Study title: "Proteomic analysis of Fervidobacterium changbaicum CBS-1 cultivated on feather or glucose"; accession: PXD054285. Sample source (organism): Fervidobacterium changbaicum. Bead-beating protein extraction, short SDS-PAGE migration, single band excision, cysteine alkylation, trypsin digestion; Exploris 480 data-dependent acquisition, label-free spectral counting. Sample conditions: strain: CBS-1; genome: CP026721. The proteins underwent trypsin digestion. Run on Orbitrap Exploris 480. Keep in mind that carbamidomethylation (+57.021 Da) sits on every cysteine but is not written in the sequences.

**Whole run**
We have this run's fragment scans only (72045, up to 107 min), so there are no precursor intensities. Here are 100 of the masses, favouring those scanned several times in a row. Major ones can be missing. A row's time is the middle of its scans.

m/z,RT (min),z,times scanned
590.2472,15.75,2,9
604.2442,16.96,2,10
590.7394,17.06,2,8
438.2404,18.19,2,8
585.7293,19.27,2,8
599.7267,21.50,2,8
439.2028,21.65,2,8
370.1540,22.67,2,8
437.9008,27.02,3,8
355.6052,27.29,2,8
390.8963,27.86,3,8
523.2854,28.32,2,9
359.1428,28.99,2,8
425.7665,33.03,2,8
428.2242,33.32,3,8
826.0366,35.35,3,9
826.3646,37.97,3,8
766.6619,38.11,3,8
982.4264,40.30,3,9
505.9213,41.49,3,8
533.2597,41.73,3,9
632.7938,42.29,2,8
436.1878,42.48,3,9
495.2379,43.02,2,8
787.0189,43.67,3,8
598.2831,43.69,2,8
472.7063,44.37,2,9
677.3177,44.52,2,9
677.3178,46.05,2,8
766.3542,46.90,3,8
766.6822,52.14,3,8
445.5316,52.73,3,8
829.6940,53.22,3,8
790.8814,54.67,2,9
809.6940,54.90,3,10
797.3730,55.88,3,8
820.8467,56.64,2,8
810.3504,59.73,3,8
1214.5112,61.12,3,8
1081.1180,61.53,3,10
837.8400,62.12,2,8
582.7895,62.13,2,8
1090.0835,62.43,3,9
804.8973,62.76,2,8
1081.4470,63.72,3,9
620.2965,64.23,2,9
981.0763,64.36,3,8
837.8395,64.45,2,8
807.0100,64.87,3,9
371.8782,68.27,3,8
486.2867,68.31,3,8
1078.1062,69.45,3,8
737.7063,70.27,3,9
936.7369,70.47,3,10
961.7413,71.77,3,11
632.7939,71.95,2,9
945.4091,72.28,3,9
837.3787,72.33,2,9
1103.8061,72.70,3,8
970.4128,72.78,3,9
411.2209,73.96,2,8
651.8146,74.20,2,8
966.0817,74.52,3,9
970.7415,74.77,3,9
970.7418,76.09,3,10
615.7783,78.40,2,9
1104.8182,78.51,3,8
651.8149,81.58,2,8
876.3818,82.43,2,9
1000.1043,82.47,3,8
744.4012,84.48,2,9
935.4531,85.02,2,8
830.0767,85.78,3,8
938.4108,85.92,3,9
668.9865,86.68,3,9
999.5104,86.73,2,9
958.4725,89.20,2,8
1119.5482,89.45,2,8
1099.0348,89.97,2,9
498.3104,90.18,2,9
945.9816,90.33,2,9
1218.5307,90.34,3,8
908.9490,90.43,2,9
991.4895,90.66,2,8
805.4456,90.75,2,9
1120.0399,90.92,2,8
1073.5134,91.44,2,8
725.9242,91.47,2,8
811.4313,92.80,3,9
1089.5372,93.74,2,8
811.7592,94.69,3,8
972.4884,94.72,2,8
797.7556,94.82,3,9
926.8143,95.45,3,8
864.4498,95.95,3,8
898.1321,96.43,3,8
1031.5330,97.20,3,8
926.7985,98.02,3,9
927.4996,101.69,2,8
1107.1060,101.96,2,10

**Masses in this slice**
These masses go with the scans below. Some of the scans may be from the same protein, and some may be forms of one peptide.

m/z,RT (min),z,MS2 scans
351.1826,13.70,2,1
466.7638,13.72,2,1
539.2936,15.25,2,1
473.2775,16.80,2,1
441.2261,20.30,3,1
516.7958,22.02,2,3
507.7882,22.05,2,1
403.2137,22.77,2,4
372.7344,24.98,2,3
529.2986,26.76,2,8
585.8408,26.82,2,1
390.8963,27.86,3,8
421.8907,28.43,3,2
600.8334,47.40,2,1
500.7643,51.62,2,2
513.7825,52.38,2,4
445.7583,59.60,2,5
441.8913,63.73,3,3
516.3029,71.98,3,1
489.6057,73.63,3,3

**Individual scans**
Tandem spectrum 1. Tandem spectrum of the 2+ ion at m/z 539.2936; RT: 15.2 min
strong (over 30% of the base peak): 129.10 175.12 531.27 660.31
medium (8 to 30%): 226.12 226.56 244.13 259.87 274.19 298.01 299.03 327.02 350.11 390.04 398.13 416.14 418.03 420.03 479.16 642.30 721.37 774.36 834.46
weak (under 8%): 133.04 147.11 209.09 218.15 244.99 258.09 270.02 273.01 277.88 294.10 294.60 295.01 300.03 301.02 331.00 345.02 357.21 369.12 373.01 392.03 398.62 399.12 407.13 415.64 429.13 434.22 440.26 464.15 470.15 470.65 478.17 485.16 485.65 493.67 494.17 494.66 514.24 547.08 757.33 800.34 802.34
Proposed sequence: DKISSETVAK (confidence 0.98)
From: ABC transporter permease (CBS1_04830, A0ABX5QRX3)
Fragment assignments: y1 at 147.11 | y2 at 218.15 | y7 at 721.37 | y8 at 834.46 | b2 at 244.13 | b3 at 357.21 | b5 at 531.27 | b6 at 660.31 | y1-18 at 129.10 | b2-18 at 226.12 | b5-17 at 514.24 | b6-18 at 642.30

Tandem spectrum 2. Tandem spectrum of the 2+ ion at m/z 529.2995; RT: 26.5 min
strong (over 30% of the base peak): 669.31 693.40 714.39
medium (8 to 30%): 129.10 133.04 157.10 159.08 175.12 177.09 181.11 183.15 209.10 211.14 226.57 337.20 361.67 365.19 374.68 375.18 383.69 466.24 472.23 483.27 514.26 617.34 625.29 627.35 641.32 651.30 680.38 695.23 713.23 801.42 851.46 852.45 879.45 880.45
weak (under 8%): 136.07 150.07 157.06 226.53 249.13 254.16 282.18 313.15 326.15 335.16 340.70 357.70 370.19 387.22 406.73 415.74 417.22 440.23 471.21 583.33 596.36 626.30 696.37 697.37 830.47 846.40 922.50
Proposed sequence: GVAHPLPPNR (confidence 0.99)
From: ABC transporter permease (CBS1_04830, A0ABX5QRX3)
Fragment assignments: y1 at 175.12 | y4 at 483.27 | y6 at 693.40 | y7 at 830.47 | y7^2 at 415.74 | b2 at 157.10 | b4 at 365.19 | y4-17 at 466.24 | a2 at 129.10 | a4 at 337.20

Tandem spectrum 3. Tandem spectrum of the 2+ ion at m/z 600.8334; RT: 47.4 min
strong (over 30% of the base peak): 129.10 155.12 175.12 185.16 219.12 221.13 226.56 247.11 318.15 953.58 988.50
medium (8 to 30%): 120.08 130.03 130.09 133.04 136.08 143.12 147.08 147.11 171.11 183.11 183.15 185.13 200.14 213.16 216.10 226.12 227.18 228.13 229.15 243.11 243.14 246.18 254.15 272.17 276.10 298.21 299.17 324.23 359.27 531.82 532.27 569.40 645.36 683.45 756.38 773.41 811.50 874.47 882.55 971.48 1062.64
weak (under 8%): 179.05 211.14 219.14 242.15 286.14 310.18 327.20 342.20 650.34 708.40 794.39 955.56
Proposed sequence: LVNTQIEIDR (confidence 0.99)
From: DUF342 domain-containing protein (CBS1_05120, A0AAE5XAR5)
Fragment assignments: y1 at 175.12 | y4 at 532.27 | y5 at 645.36 | y6 at 773.41 | y7 at 874.47 | y8 at 988.50 | b2 at 213.16 | b3 at 327.20 | y6-17 at 756.38 | y8-17 at 971.48 | b3-17 at 310.18 | a2 at 185.16
Likely interfering peptide: M(+15.99)VAAGANPILVK, 2+, precursor 600.34. Ions: y1 at 147.11 | y2 at 246.18 | b2 at 247.11 | b3 at 318.15 | y3 at 359.27 | y5 at 569.40 | y8 at 811.50 | y10 at 953.58

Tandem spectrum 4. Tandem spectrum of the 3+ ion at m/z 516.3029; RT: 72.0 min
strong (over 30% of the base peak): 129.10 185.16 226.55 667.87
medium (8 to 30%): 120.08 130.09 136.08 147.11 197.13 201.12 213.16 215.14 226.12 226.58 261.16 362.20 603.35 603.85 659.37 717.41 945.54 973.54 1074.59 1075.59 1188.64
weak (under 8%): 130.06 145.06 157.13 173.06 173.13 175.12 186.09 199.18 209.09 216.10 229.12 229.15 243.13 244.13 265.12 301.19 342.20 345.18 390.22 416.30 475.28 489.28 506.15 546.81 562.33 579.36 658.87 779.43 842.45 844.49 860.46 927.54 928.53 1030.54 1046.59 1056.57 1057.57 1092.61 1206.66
Proposed sequence: LVELFNRLSITNK (confidence 0.99)
From: ABC transporter permease (CBS1_04830, A0ABX5QRX3)
Fragment assignments: y1 at 147.11 | y2 at 261.16 | y3 at 362.20 | y4 at 475.28 | y8 at 945.54 | y9 at 1092.61 | y9^2 at 546.81 | y10^2 at 603.35 | y11^2 at 667.87 | y12^2 at 717.41 | b2 at 213.16 | b3 at 342.20 | y1-18 at 129.10 | y1-17 at 130.09 | y2-17 at 244.13 | y3-17 at 345.18 | y8-18 at 927.54 | y8-17 at 928.53 | y9-18 at 1074.59 | y9-17 at 1075.59 | y11-18^2 at 658.87 | y11-17^2 at 659.37 | a2 at 185.16 | internal LS-28 at 173.13 | internal IT-18 at 197.13 | internal LS at 201.12 | internal IT at 215.14 | internal TN at 216.10 | internal VE at 229.12 | internal EL at 243.13 | Imm-F at 120.08 | y10^2 13C at 603.85

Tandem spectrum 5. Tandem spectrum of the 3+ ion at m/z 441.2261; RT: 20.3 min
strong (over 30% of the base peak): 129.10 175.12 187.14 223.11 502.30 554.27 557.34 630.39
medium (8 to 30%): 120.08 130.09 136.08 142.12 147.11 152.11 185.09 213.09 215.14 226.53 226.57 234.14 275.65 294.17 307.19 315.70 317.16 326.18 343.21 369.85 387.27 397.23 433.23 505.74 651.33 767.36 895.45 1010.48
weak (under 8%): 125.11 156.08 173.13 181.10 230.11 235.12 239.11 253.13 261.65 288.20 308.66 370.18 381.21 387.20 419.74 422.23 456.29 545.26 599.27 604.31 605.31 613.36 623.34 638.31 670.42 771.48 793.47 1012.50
Proposed sequence: LTPDKEEQFSK (confidence 0.99)
From: DUF342 domain-containing protein (CBS1_05120, A0AAE5XAR5)
Fragment assignments: y1 at 147.11 | y2 at 234.14 | y3 at 381.21 | y5 at 638.31 | y6 at 767.36 | y7 at 895.45 | y8 at 1010.48 | y8^2 at 505.74 | y9^2 at 554.27 | y9^3 at 369.85 | b2 at 215.14 | y1-18 at 129.10 | y1-17 at 130.09 | y9-18^2 at 545.26 | a2 at 187.14 | internal PDKEE at 599.27 | Imm-F at 120.08
Likely interfering peptide: RHQQTITIPAR, 3+, precursor 440.92. Ions: y1 at 175.12 | b2 at 294.17 | y3 at 343.21 | b3 at 422.23 | y4 at 456.29 | y5 at 557.34 | b5 at 651.33 | y7 at 771.48

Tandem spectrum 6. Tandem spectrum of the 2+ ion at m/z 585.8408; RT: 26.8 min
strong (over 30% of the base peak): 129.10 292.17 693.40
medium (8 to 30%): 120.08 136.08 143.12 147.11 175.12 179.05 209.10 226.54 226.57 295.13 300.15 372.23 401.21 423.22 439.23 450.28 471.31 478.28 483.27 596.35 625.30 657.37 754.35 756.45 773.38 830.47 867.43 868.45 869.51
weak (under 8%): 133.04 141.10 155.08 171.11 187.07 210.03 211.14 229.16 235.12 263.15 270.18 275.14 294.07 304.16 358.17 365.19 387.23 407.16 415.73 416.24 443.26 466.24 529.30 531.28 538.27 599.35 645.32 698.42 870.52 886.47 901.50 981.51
Relative to scan 2, the neutral mass is about 113.08 Da heavier. The peaks in common include scan 2's y1, y4, y6, y7 and y7^2. Moved by the same mass: scan 2's b2 to 270.18 (b3 here), b4 to 478.28 (b5 here).
Proposed sequence: IGVAHPLPPNR (confidence 0.99)
From: ABC transporter permease (CBS1_04830, A0ABX5QRX3)
Fragment assignments: y1 at 175.12 | y4 at 483.27 | y5 at 596.35 | y6 at 693.40 | y7 at 830.47 | y7^2 at 415.73 | y8 at 901.50 | y10^2 at 529.30 | b2 at 171.11 | b3 at 270.18 | b5 at 478.28 | y4-17 at 466.24 | a2 at 143.12 | a5 at 450.28 | internal GVAH at 365.19

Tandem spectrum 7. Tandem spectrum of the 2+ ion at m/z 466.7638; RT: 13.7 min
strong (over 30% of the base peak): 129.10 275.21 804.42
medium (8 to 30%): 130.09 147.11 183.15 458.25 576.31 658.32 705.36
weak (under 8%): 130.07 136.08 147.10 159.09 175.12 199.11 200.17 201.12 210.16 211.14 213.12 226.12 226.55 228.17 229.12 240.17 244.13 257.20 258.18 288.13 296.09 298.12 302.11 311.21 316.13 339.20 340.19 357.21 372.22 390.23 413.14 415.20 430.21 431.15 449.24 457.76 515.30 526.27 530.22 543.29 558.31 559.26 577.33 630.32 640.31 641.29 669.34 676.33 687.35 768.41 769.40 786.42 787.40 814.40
Proposed sequence: KVEWDKK (confidence 0.99)
From: ABC transporter permease (CBS1_04830, A0ABX5QRX3)
Fragment assignments: y1 at 147.11 | y2 at 275.21 | y3 at 390.23 | y4 at 576.31 | y5 at 705.36 | y6 at 804.42 | b2 at 228.17 | b3 at 357.21 | b4 at 543.29 | b5 at 658.32 | b6 at 786.42 | y1-18 at 129.10 | y1-17 at 130.09 | y2-18 at 257.20 | y2-17 at 258.18 | y3-18 at 372.22 | y4-18 at 558.31 | y5-18 at 687.35 | y6-17 at 787.40 | b2-18 at 210.16 | b2-17 at 211.14 | b3-18 at 339.20 | b3-17 at 340.19 | b4-17 at 526.27 | b5-18 at 640.31 | b5-17 at 641.29 | b6-18 at 768.41 | a2 at 200.17 | a4 at 515.30 | a5 at 630.32 | prec-18^2 at 457.76 | prec-17^2 at 458.25 | internal VE-28 at 201.12 | internal VE at 229.12 | internal DK at 244.13 | internal EW-28 at 288.13 | internal EW-18 at 298.12 | internal WD at 302.11 | internal EW at 316.13 | internal VEW at 415.20 | internal WDK at 430.21 | internal EWD at 431.15 | internal VEWD at 530.22 | Imm-W at 159.09

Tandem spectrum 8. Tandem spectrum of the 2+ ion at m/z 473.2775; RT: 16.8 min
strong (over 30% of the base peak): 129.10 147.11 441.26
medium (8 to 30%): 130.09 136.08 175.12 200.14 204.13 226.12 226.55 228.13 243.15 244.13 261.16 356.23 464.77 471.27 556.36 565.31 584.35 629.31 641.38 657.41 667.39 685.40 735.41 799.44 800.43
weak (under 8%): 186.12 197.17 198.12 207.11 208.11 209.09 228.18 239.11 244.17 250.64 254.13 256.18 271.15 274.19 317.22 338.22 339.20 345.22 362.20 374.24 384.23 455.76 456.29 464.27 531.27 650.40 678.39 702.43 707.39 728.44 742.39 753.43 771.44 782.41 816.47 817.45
Against scan 4, this peptide measures about 601.35 Da lighter. The peaks in common include that scan's y1, y2 and y3.
Proposed sequence: NRLSITNK (confidence 0.99)
From: ABC transporter permease (CBS1_04830, A0ABX5QRX3)
Fragment assignments: y1 at 147.11 | y2 at 261.16 | y3 at 362.20 | b2 at 271.15 | b3 at 384.23 | b4 at 471.27 | b5 at 584.35 | b6 at 685.40 | b7 at 799.44 | y1-18 at 129.10 | y1-17 at 130.09 | y2-18 at 243.15 | y2-17 at 244.13 | b2-17 at 254.13 | b6-18 at 667.39 | b7-17 at 782.41 | a5 at 556.36 | a6 at 657.41 | prec-18^2 at 464.27 | prec-17^2 at 464.77

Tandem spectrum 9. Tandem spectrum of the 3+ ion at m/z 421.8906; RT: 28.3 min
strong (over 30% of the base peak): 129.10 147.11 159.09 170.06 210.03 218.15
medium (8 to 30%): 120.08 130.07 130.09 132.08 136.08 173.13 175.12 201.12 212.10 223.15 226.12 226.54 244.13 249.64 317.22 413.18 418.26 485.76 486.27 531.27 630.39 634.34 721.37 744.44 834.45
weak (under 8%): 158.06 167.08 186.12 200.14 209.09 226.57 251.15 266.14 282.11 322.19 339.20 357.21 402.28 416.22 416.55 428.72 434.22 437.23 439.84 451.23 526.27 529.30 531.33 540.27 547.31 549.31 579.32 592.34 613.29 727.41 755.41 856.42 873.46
Against scan 1, the neutral mass is about 186.08 Da heavier. The peaks in common include that scan's y1, y2, y7 and y8.
Proposed sequence: WDKISSETVAK (confidence 0.99)
From: ABC transporter permease (CBS1_04830, A0ABX5QRX3)
Fragment assignments: y1 at 147.11 | y2 at 218.15 | y3 at 317.22 | y4 at 418.26 | y5 at 547.31 | y6 at 634.34 | y7 at 721.37 | y8 at 834.45 | y1-18 at 129.10 | y1-17 at 130.09 | y2-18 at 200.14 | y2-17 at 201.12 | y5-18 at 529.30 | b3-17 at 413.18 | b4-17 at 526.27 | b5-17 at 613.29 | prec-17^3 at 416.22 | internal DKI at 357.21 | Imm-W at 159.09 | prec-17^3 13C at 416.55

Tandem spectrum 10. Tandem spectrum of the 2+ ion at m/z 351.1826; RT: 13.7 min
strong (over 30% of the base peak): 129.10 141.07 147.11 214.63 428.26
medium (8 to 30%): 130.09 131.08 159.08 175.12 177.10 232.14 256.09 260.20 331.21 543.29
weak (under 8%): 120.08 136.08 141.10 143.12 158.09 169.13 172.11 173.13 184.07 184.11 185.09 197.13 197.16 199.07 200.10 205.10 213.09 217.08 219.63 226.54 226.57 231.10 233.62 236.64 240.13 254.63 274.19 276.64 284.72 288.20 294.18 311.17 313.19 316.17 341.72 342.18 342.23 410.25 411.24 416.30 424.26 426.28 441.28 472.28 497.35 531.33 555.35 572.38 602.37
Proposed sequence: GTDPVGR (confidence 0.98)
From: ABC transporter permease (CBS1_04830, A0ABX5QRX3)
Fragment assignments: y1 at 175.12 | y2 at 232.14 | y3 at 331.21 | y4 at 428.26 | y4^2 at 214.63 | y5 at 543.29 | b2 at 159.08 | y1-17 at 158.09 | y4-18 at 410.25 | y4-17 at 411.24 | b2-18 at 141.07 | b3-18 at 256.09 | a2 at 131.08 | prec-18^2 at 342.18 | internal PV-28 at 169.13 | internal DP-28 at 185.09 | internal PV at 197.13 | internal TD-18 at 199.07 | internal DP at 213.09 | internal TD at 217.08

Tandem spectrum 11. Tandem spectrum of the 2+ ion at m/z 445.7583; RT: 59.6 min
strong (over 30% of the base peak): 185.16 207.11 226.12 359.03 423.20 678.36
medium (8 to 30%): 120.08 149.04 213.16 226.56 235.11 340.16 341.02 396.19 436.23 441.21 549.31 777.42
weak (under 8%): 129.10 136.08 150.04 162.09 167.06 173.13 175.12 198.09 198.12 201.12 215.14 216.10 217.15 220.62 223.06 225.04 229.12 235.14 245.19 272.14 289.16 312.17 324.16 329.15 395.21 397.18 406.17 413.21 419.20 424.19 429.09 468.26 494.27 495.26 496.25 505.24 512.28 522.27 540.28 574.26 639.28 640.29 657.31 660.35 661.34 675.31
Against scan 4, this peptide measures about 656.38 Da lighter. Recurring here: that scan's b2. Moved by the same mass: that scan's y8 to 289.16 (y2 here), y9 to 436.23 (y3 here).
Proposed sequence: LVELFNR (confidence 0.99)
From: ABC transporter permease (CBS1_04830, A0ABX5QRX3)
Fragment assignments: y1 at 175.12 | y2 at 289.16 | y3 at 436.23 | y4 at 549.31 | y5 at 678.36 | y6 at 777.42 | b2 at 213.16 | y2-17 at 272.14 | y3-17 at 419.20 | y5-18 at 660.35 | a2 at 185.16 | Imm-F at 120.08

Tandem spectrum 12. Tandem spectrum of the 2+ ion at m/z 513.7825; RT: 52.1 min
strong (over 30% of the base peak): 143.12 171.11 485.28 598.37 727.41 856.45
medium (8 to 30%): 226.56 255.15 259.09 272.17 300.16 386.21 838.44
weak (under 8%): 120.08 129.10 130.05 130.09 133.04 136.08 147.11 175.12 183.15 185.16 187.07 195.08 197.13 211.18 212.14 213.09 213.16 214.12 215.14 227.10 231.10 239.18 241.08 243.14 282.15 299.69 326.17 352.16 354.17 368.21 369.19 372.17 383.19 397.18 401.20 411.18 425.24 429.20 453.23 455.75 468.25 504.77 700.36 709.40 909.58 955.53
Proposed sequence: GLEEIVNPR (confidence 0.99)
From: ABC transporter permease (CBS1_04830, A0ABX5QRX3)
Fragment assignments: y1 at 175.12 | y2 at 272.17 | y3 at 386.21 | y4 at 485.28 | y5 at 598.37 | y5^2 at 299.69 | y6 at 727.41 | y7 at 856.45 | b2 at 171.11 | b3 at 300.16 | b4 at 429.20 | y2-17 at 255.15 | y3-17 at 369.19 | y4-17 at 468.25 | y6-18 at 709.40 | y7-18 at 838.44 | b3-18 at 282.15 | b4-18 at 411.18 | a2 at 143.12 | a4 at 401.20 | prec-18^2 at 504.77 | internal IV-28 at 185.16 | internal IV at 213.16 | internal VN at 214.12 | internal LE-28 at 215.14 | internal EE-28 at 231.10 | internal EE-18 at 241.08 | internal LE at 243.14 | internal EE at 259.09 | internal LEE-18 at 354.17 | internal LEE at 372.17

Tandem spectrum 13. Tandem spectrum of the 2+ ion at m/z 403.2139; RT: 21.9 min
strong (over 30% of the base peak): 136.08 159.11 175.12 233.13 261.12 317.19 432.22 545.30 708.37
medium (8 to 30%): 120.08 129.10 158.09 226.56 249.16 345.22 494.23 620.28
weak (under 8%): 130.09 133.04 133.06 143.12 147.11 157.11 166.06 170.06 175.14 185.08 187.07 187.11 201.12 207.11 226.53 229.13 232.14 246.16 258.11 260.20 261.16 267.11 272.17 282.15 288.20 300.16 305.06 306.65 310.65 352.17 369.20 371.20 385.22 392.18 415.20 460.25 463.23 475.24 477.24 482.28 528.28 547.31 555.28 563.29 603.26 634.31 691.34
Proposed sequence: PYIDAAR (confidence 0.99)
From: ABC transporter permease (CBS1_04830, A0ABX5QRX3)
Fragment assignments: y1 at 175.12 | y2 at 246.16 | y3 at 317.19 | y4 at 432.22 | y5 at 545.30 | y6 at 708.37 | b2 at 261.12 | y1-18 at 157.11 | y1-17 at 158.09 | y2-17 at 229.13 | y4-17 at 415.20 | y5-17 at 528.28 | y6-17 at 691.34 | a2 at 233.13 | internal DA at 187.07 | internal DAA at 258.11 | internal YID at 392.18 | Imm-Y at 136.08

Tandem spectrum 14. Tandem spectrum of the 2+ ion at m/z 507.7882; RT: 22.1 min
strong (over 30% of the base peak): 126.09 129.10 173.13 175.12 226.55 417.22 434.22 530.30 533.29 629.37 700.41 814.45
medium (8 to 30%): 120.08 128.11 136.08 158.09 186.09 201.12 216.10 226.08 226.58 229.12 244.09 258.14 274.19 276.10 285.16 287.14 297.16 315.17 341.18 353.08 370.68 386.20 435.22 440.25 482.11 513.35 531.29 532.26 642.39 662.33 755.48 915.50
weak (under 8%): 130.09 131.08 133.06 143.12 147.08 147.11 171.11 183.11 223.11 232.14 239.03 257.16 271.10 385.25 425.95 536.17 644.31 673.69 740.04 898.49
Proposed sequence: VTNAVIGQGR (confidence 0.99)
From: DUF342 domain-containing protein (CBS1_05120, A0AAE5XAR5)
Fragment assignments: y1 at 175.12 | y2 at 232.14 | y4 at 417.22 | y5 at 530.30 | y6 at 629.37 | y7 at 700.41 | y8 at 814.45 | y9 at 915.50 | b2 at 201.12 | b3 at 315.17 | b4 at 386.20 | y1-17 at 158.09 | b2-18 at 183.11 | b3-18 at 297.16 | a2 at 173.13 | internal AV-28 at 143.12 | internal AV at 171.11 | internal NA at 186.09 | internal TN at 216.10 | internal NAV at 285.16 | internal TNA at 287.14

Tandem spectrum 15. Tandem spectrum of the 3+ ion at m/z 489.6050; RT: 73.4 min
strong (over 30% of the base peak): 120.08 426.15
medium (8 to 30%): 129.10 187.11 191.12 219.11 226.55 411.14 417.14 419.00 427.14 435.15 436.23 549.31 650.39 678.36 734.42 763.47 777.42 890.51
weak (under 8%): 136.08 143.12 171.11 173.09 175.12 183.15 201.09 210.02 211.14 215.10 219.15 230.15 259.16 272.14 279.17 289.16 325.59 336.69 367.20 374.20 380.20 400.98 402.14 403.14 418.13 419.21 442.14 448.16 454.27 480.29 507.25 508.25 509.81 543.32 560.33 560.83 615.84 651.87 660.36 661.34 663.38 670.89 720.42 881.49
Against scan 11, this peptide measures about 576.29 Da heavier. Shared peaks include that scan's y1, y2, y3, y4, y5 and y6.
Proposed sequence: FAETKLVELFNR (confidence 0.99)
From: ABC transporter permease (CBS1_04830, A0ABX5QRX3)
Fragment assignments: y1 at 175.12 | y2 at 289.16 | y3 at 436.23 | y4 at 549.31 | y5 at 678.36 | y6 at 777.42 | y7 at 890.51 | y8^2 at 509.81 | y9^2 at 560.33 | y11^2 at 660.36 | b2 at 219.11 | y2-17 at 272.14 | y3-17 at 419.21 | y10-18^2 at 615.84 | b6-18^2 at 336.69 | a2 at 191.12 | Imm-F at 120.08 | y9^2 13C at 560.83
Likely interfering peptide: DVIGIIGYK, 2+, precursor 489.29. Ions: b2 at 215.10 | y3 at 367.20 | y4 at 480.29 | y6 at 650.39 | y7 at 763.47

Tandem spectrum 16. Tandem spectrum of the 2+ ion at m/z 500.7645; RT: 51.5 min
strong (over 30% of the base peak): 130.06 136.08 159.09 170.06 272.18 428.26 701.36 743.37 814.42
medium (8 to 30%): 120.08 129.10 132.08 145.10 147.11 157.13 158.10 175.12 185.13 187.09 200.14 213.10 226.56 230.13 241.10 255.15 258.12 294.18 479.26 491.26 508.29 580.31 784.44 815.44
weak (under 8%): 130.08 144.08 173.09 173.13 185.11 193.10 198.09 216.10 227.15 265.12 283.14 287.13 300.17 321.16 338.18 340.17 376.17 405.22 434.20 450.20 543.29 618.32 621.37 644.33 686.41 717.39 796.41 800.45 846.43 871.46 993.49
Relative to scan 10, this peptide measures about 299.16 Da heavier. The peaks in common include that scan's y1, y4 and y5.
Proposed sequence: WLGTDPVGR (confidence 0.99)
From: ABC transporter permease (CBS1_04830, A0ABX5QRX3)
Fragment assignments: y1 at 175.12 | y4 at 428.26 | y5 at 543.29 | y6 at 644.33 | y7 at 701.36 | b2 at 300.17 | a2 at 272.18 | Imm-W at 159.09

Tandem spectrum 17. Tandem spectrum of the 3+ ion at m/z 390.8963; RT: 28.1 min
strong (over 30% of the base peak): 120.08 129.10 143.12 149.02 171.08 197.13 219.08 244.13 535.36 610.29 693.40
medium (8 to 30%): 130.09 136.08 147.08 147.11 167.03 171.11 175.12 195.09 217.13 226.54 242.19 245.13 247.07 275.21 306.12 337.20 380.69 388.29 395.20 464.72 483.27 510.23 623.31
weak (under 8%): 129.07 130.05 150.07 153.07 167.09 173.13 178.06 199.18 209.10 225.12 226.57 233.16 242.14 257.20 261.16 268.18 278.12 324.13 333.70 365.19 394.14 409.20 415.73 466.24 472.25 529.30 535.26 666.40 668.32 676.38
The same neutral mass as scan 6, at another charge. Shared peaks include that scan's b2, y1, y4, y6, y7^2 and y10^2.
Proposed sequence: IGVAHPLPPNR (confidence 0.90)
From: ABC transporter permease (CBS1_04830, A0ABX5QRX3)
Fragment assignments: y1 at 175.12 | y4 at 483.27 | y4^2 at 242.14 | y6 at 693.40 | y7^2 at 415.73 | y10^2 at 529.30 | b2 at 171.11 | y4-17 at 466.24 | y6-17 at 676.38 | a2 at 143.12 | a3 at 242.19

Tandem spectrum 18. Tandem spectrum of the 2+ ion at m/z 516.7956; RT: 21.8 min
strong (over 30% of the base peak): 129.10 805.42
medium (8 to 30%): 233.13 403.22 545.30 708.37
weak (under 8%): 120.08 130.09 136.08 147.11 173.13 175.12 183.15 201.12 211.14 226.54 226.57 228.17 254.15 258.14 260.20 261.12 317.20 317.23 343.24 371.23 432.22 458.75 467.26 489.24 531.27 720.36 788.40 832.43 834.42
Relative to scan 13, this peptide measures about 227.16 Da heavier. The peaks in common include that scan's y1, y3, y4, y5 and y6.
Proposed sequence: VKPYIDAAR (confidence 0.99)
From: ABC transporter permease (CBS1_04830, A0ABX5QRX3)
Fragment assignments: y1 at 175.12 | y3 at 317.20 | y4 at 432.22 | y5 at 545.30 | y6 at 708.37 | y7 at 805.42 | y7^2 at 403.22 | y8^2 at 467.26 | b2 at 228.17 | y7-17 at 788.40 | b2-17 at 211.14 | internal PY-28 at 233.13 | internal PY at 261.12 | internal PYID at 489.24 | Imm-Y at 136.08

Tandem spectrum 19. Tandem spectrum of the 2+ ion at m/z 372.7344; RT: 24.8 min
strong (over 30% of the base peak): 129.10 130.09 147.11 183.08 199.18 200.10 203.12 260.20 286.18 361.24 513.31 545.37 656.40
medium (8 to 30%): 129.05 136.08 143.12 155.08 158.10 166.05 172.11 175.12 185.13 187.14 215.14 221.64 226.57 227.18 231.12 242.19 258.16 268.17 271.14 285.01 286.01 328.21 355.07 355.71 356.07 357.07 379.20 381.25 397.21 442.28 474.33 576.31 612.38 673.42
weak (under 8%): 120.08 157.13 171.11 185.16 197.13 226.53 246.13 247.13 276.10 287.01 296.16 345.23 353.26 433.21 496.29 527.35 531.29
Proposed sequence: AQALTIK (confidence 0.99)
From: ABC transporter permease (CBS1_04830, A0ABX5QRX3)
Fragment assignments: y1 at 147.11 | y2 at 260.20 | y3 at 361.24 | y4 at 474.33 | y5 at 545.37 | y6 at 673.42 | b2 at 200.10 | b3 at 271.14 | y1-18 at 129.10 | y1-17 at 130.09 | y2-18 at 242.19 | y5-18 at 527.35 | y6-17 at 656.40 | y6-18^2 at 328.21 | b2-17 at 183.08 | a2 at 172.11 | internal AL-28 at 157.13 | internal AL at 185.13 | internal LT-28 at 187.14 | internal LT-18 at 197.13 | internal LT at 215.14 | internal ALT-18 at 268.17 | internal ALT at 286.18

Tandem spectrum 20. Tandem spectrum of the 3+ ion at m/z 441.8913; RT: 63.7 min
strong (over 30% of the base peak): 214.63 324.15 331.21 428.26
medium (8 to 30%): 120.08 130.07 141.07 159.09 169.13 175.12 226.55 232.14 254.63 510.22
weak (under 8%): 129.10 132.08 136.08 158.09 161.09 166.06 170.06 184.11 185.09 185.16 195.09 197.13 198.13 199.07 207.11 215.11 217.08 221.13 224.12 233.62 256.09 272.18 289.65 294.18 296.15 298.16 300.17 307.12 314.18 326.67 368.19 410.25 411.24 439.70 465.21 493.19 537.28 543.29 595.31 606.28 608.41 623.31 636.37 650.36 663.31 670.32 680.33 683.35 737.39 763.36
Compared with scan 16, the neutral mass is about 323.14 Da heavier. Shared peaks include scan 16's y1, y4 and y5. Moved by the same mass: scan 16's b2 to 623.31 (b4 here).
Proposed sequence: WHWLGTDPVGR (confidence 0.99)
From: ABC transporter permease (CBS1_04830, A0ABX5QRX3)
Fragment assignments: y1 at 175.12 | y2 at 232.14 | y3 at 331.21 | y4 at 428.26 | y4^2 at 214.63 | y5 at 543.29 | b2 at 324.15 | b3 at 510.22 | b4 at 623.31 | b5 at 680.33 | y1-17 at 158.09 | y2-17 at 215.11 | y3-17 at 314.18 | y4-18 at 410.25 | y7-18 at 683.35 | b6-18 at 763.36 | b7-18^2 at 439.70 | a2 at 296.15 | internal PV-28 at 169.13 | internal PV at 197.13 | internal TD-18 at 199.07 | internal TD at 217.08 | internal WL-28 at 272.18 | internal WL at 300.17 | Imm-W at 159.09

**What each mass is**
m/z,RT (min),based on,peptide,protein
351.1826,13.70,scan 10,GTDPVGR,ABC transporter permease (A0ABX5QRX3)
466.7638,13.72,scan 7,KVEWDKK,ABC transporter permease (A0ABX5QRX3)
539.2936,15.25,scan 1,DKISSETVAK,ABC transporter permease (A0ABX5QRX3)
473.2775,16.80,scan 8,NRLSITNK,ABC transporter permease (A0ABX5QRX3)
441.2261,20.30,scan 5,LTPDKEEQFSK,DUF342 domain-containing protein (A0AAE5XAR5)
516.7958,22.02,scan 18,VKPYIDAAR,ABC transporter permease (A0ABX5QRX3)
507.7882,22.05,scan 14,VTNAVIGQGR,DUF342 domain-containing protein (A0AAE5XAR5)
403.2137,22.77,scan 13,PYIDAAR,ABC transporter permease (A0ABX5QRX3)
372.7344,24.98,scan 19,AQALTIK,ABC transporter permease (A0ABX5QRX3)
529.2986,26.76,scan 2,GVAHPLPPNR,ABC transporter permease (A0ABX5QRX3)
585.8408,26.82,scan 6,IGVAHPLPPNR,ABC transporter permease (A0ABX5QRX3)
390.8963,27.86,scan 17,IGVAHPLPPNR,ABC transporter permease (A0ABX5QRX3)
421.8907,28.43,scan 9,WDKISSETVAK,ABC transporter permease (A0ABX5QRX3)
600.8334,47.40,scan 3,LVNTQIEIDR,DUF342 domain-containing protein (A0AAE5XAR5)
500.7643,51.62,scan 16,WLGTDPVGR,ABC transporter permease (A0ABX5QRX3)
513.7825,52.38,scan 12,GLEEIVNPR,ABC transporter permease (A0ABX5QRX3)
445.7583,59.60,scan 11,LVELFNR,ABC transporter permease (A0ABX5QRX3)
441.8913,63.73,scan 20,WHWLGTDPVGR,ABC transporter permease (A0ABX5QRX3)
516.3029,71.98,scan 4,LVELFNRLSITNK,ABC transporter permease (A0ABX5QRX3)
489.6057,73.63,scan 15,FAETKLVELFNR,ABC transporter permease (A0ABX5QRX3)

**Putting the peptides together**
- Scans 1, 2, 4, 6, 7, 8, 9, 10, 11, 12, 13, 15, 16, 17, 18, 19 and 20: 16 peptides of ABC transporter permease (CBS1_04830, A0ABX5QRX3). These scans cover residues 548-558, 563-609, 704-719 and 816-824 of its 828 residues.
- Scans 3, 5 and 14: 3 peptides of DUF342 domain-containing protein (CBS1_05120, A0AAE5XAR5). These scans cover residues 286-295, 339-348 and 371-381 of its 461 residues.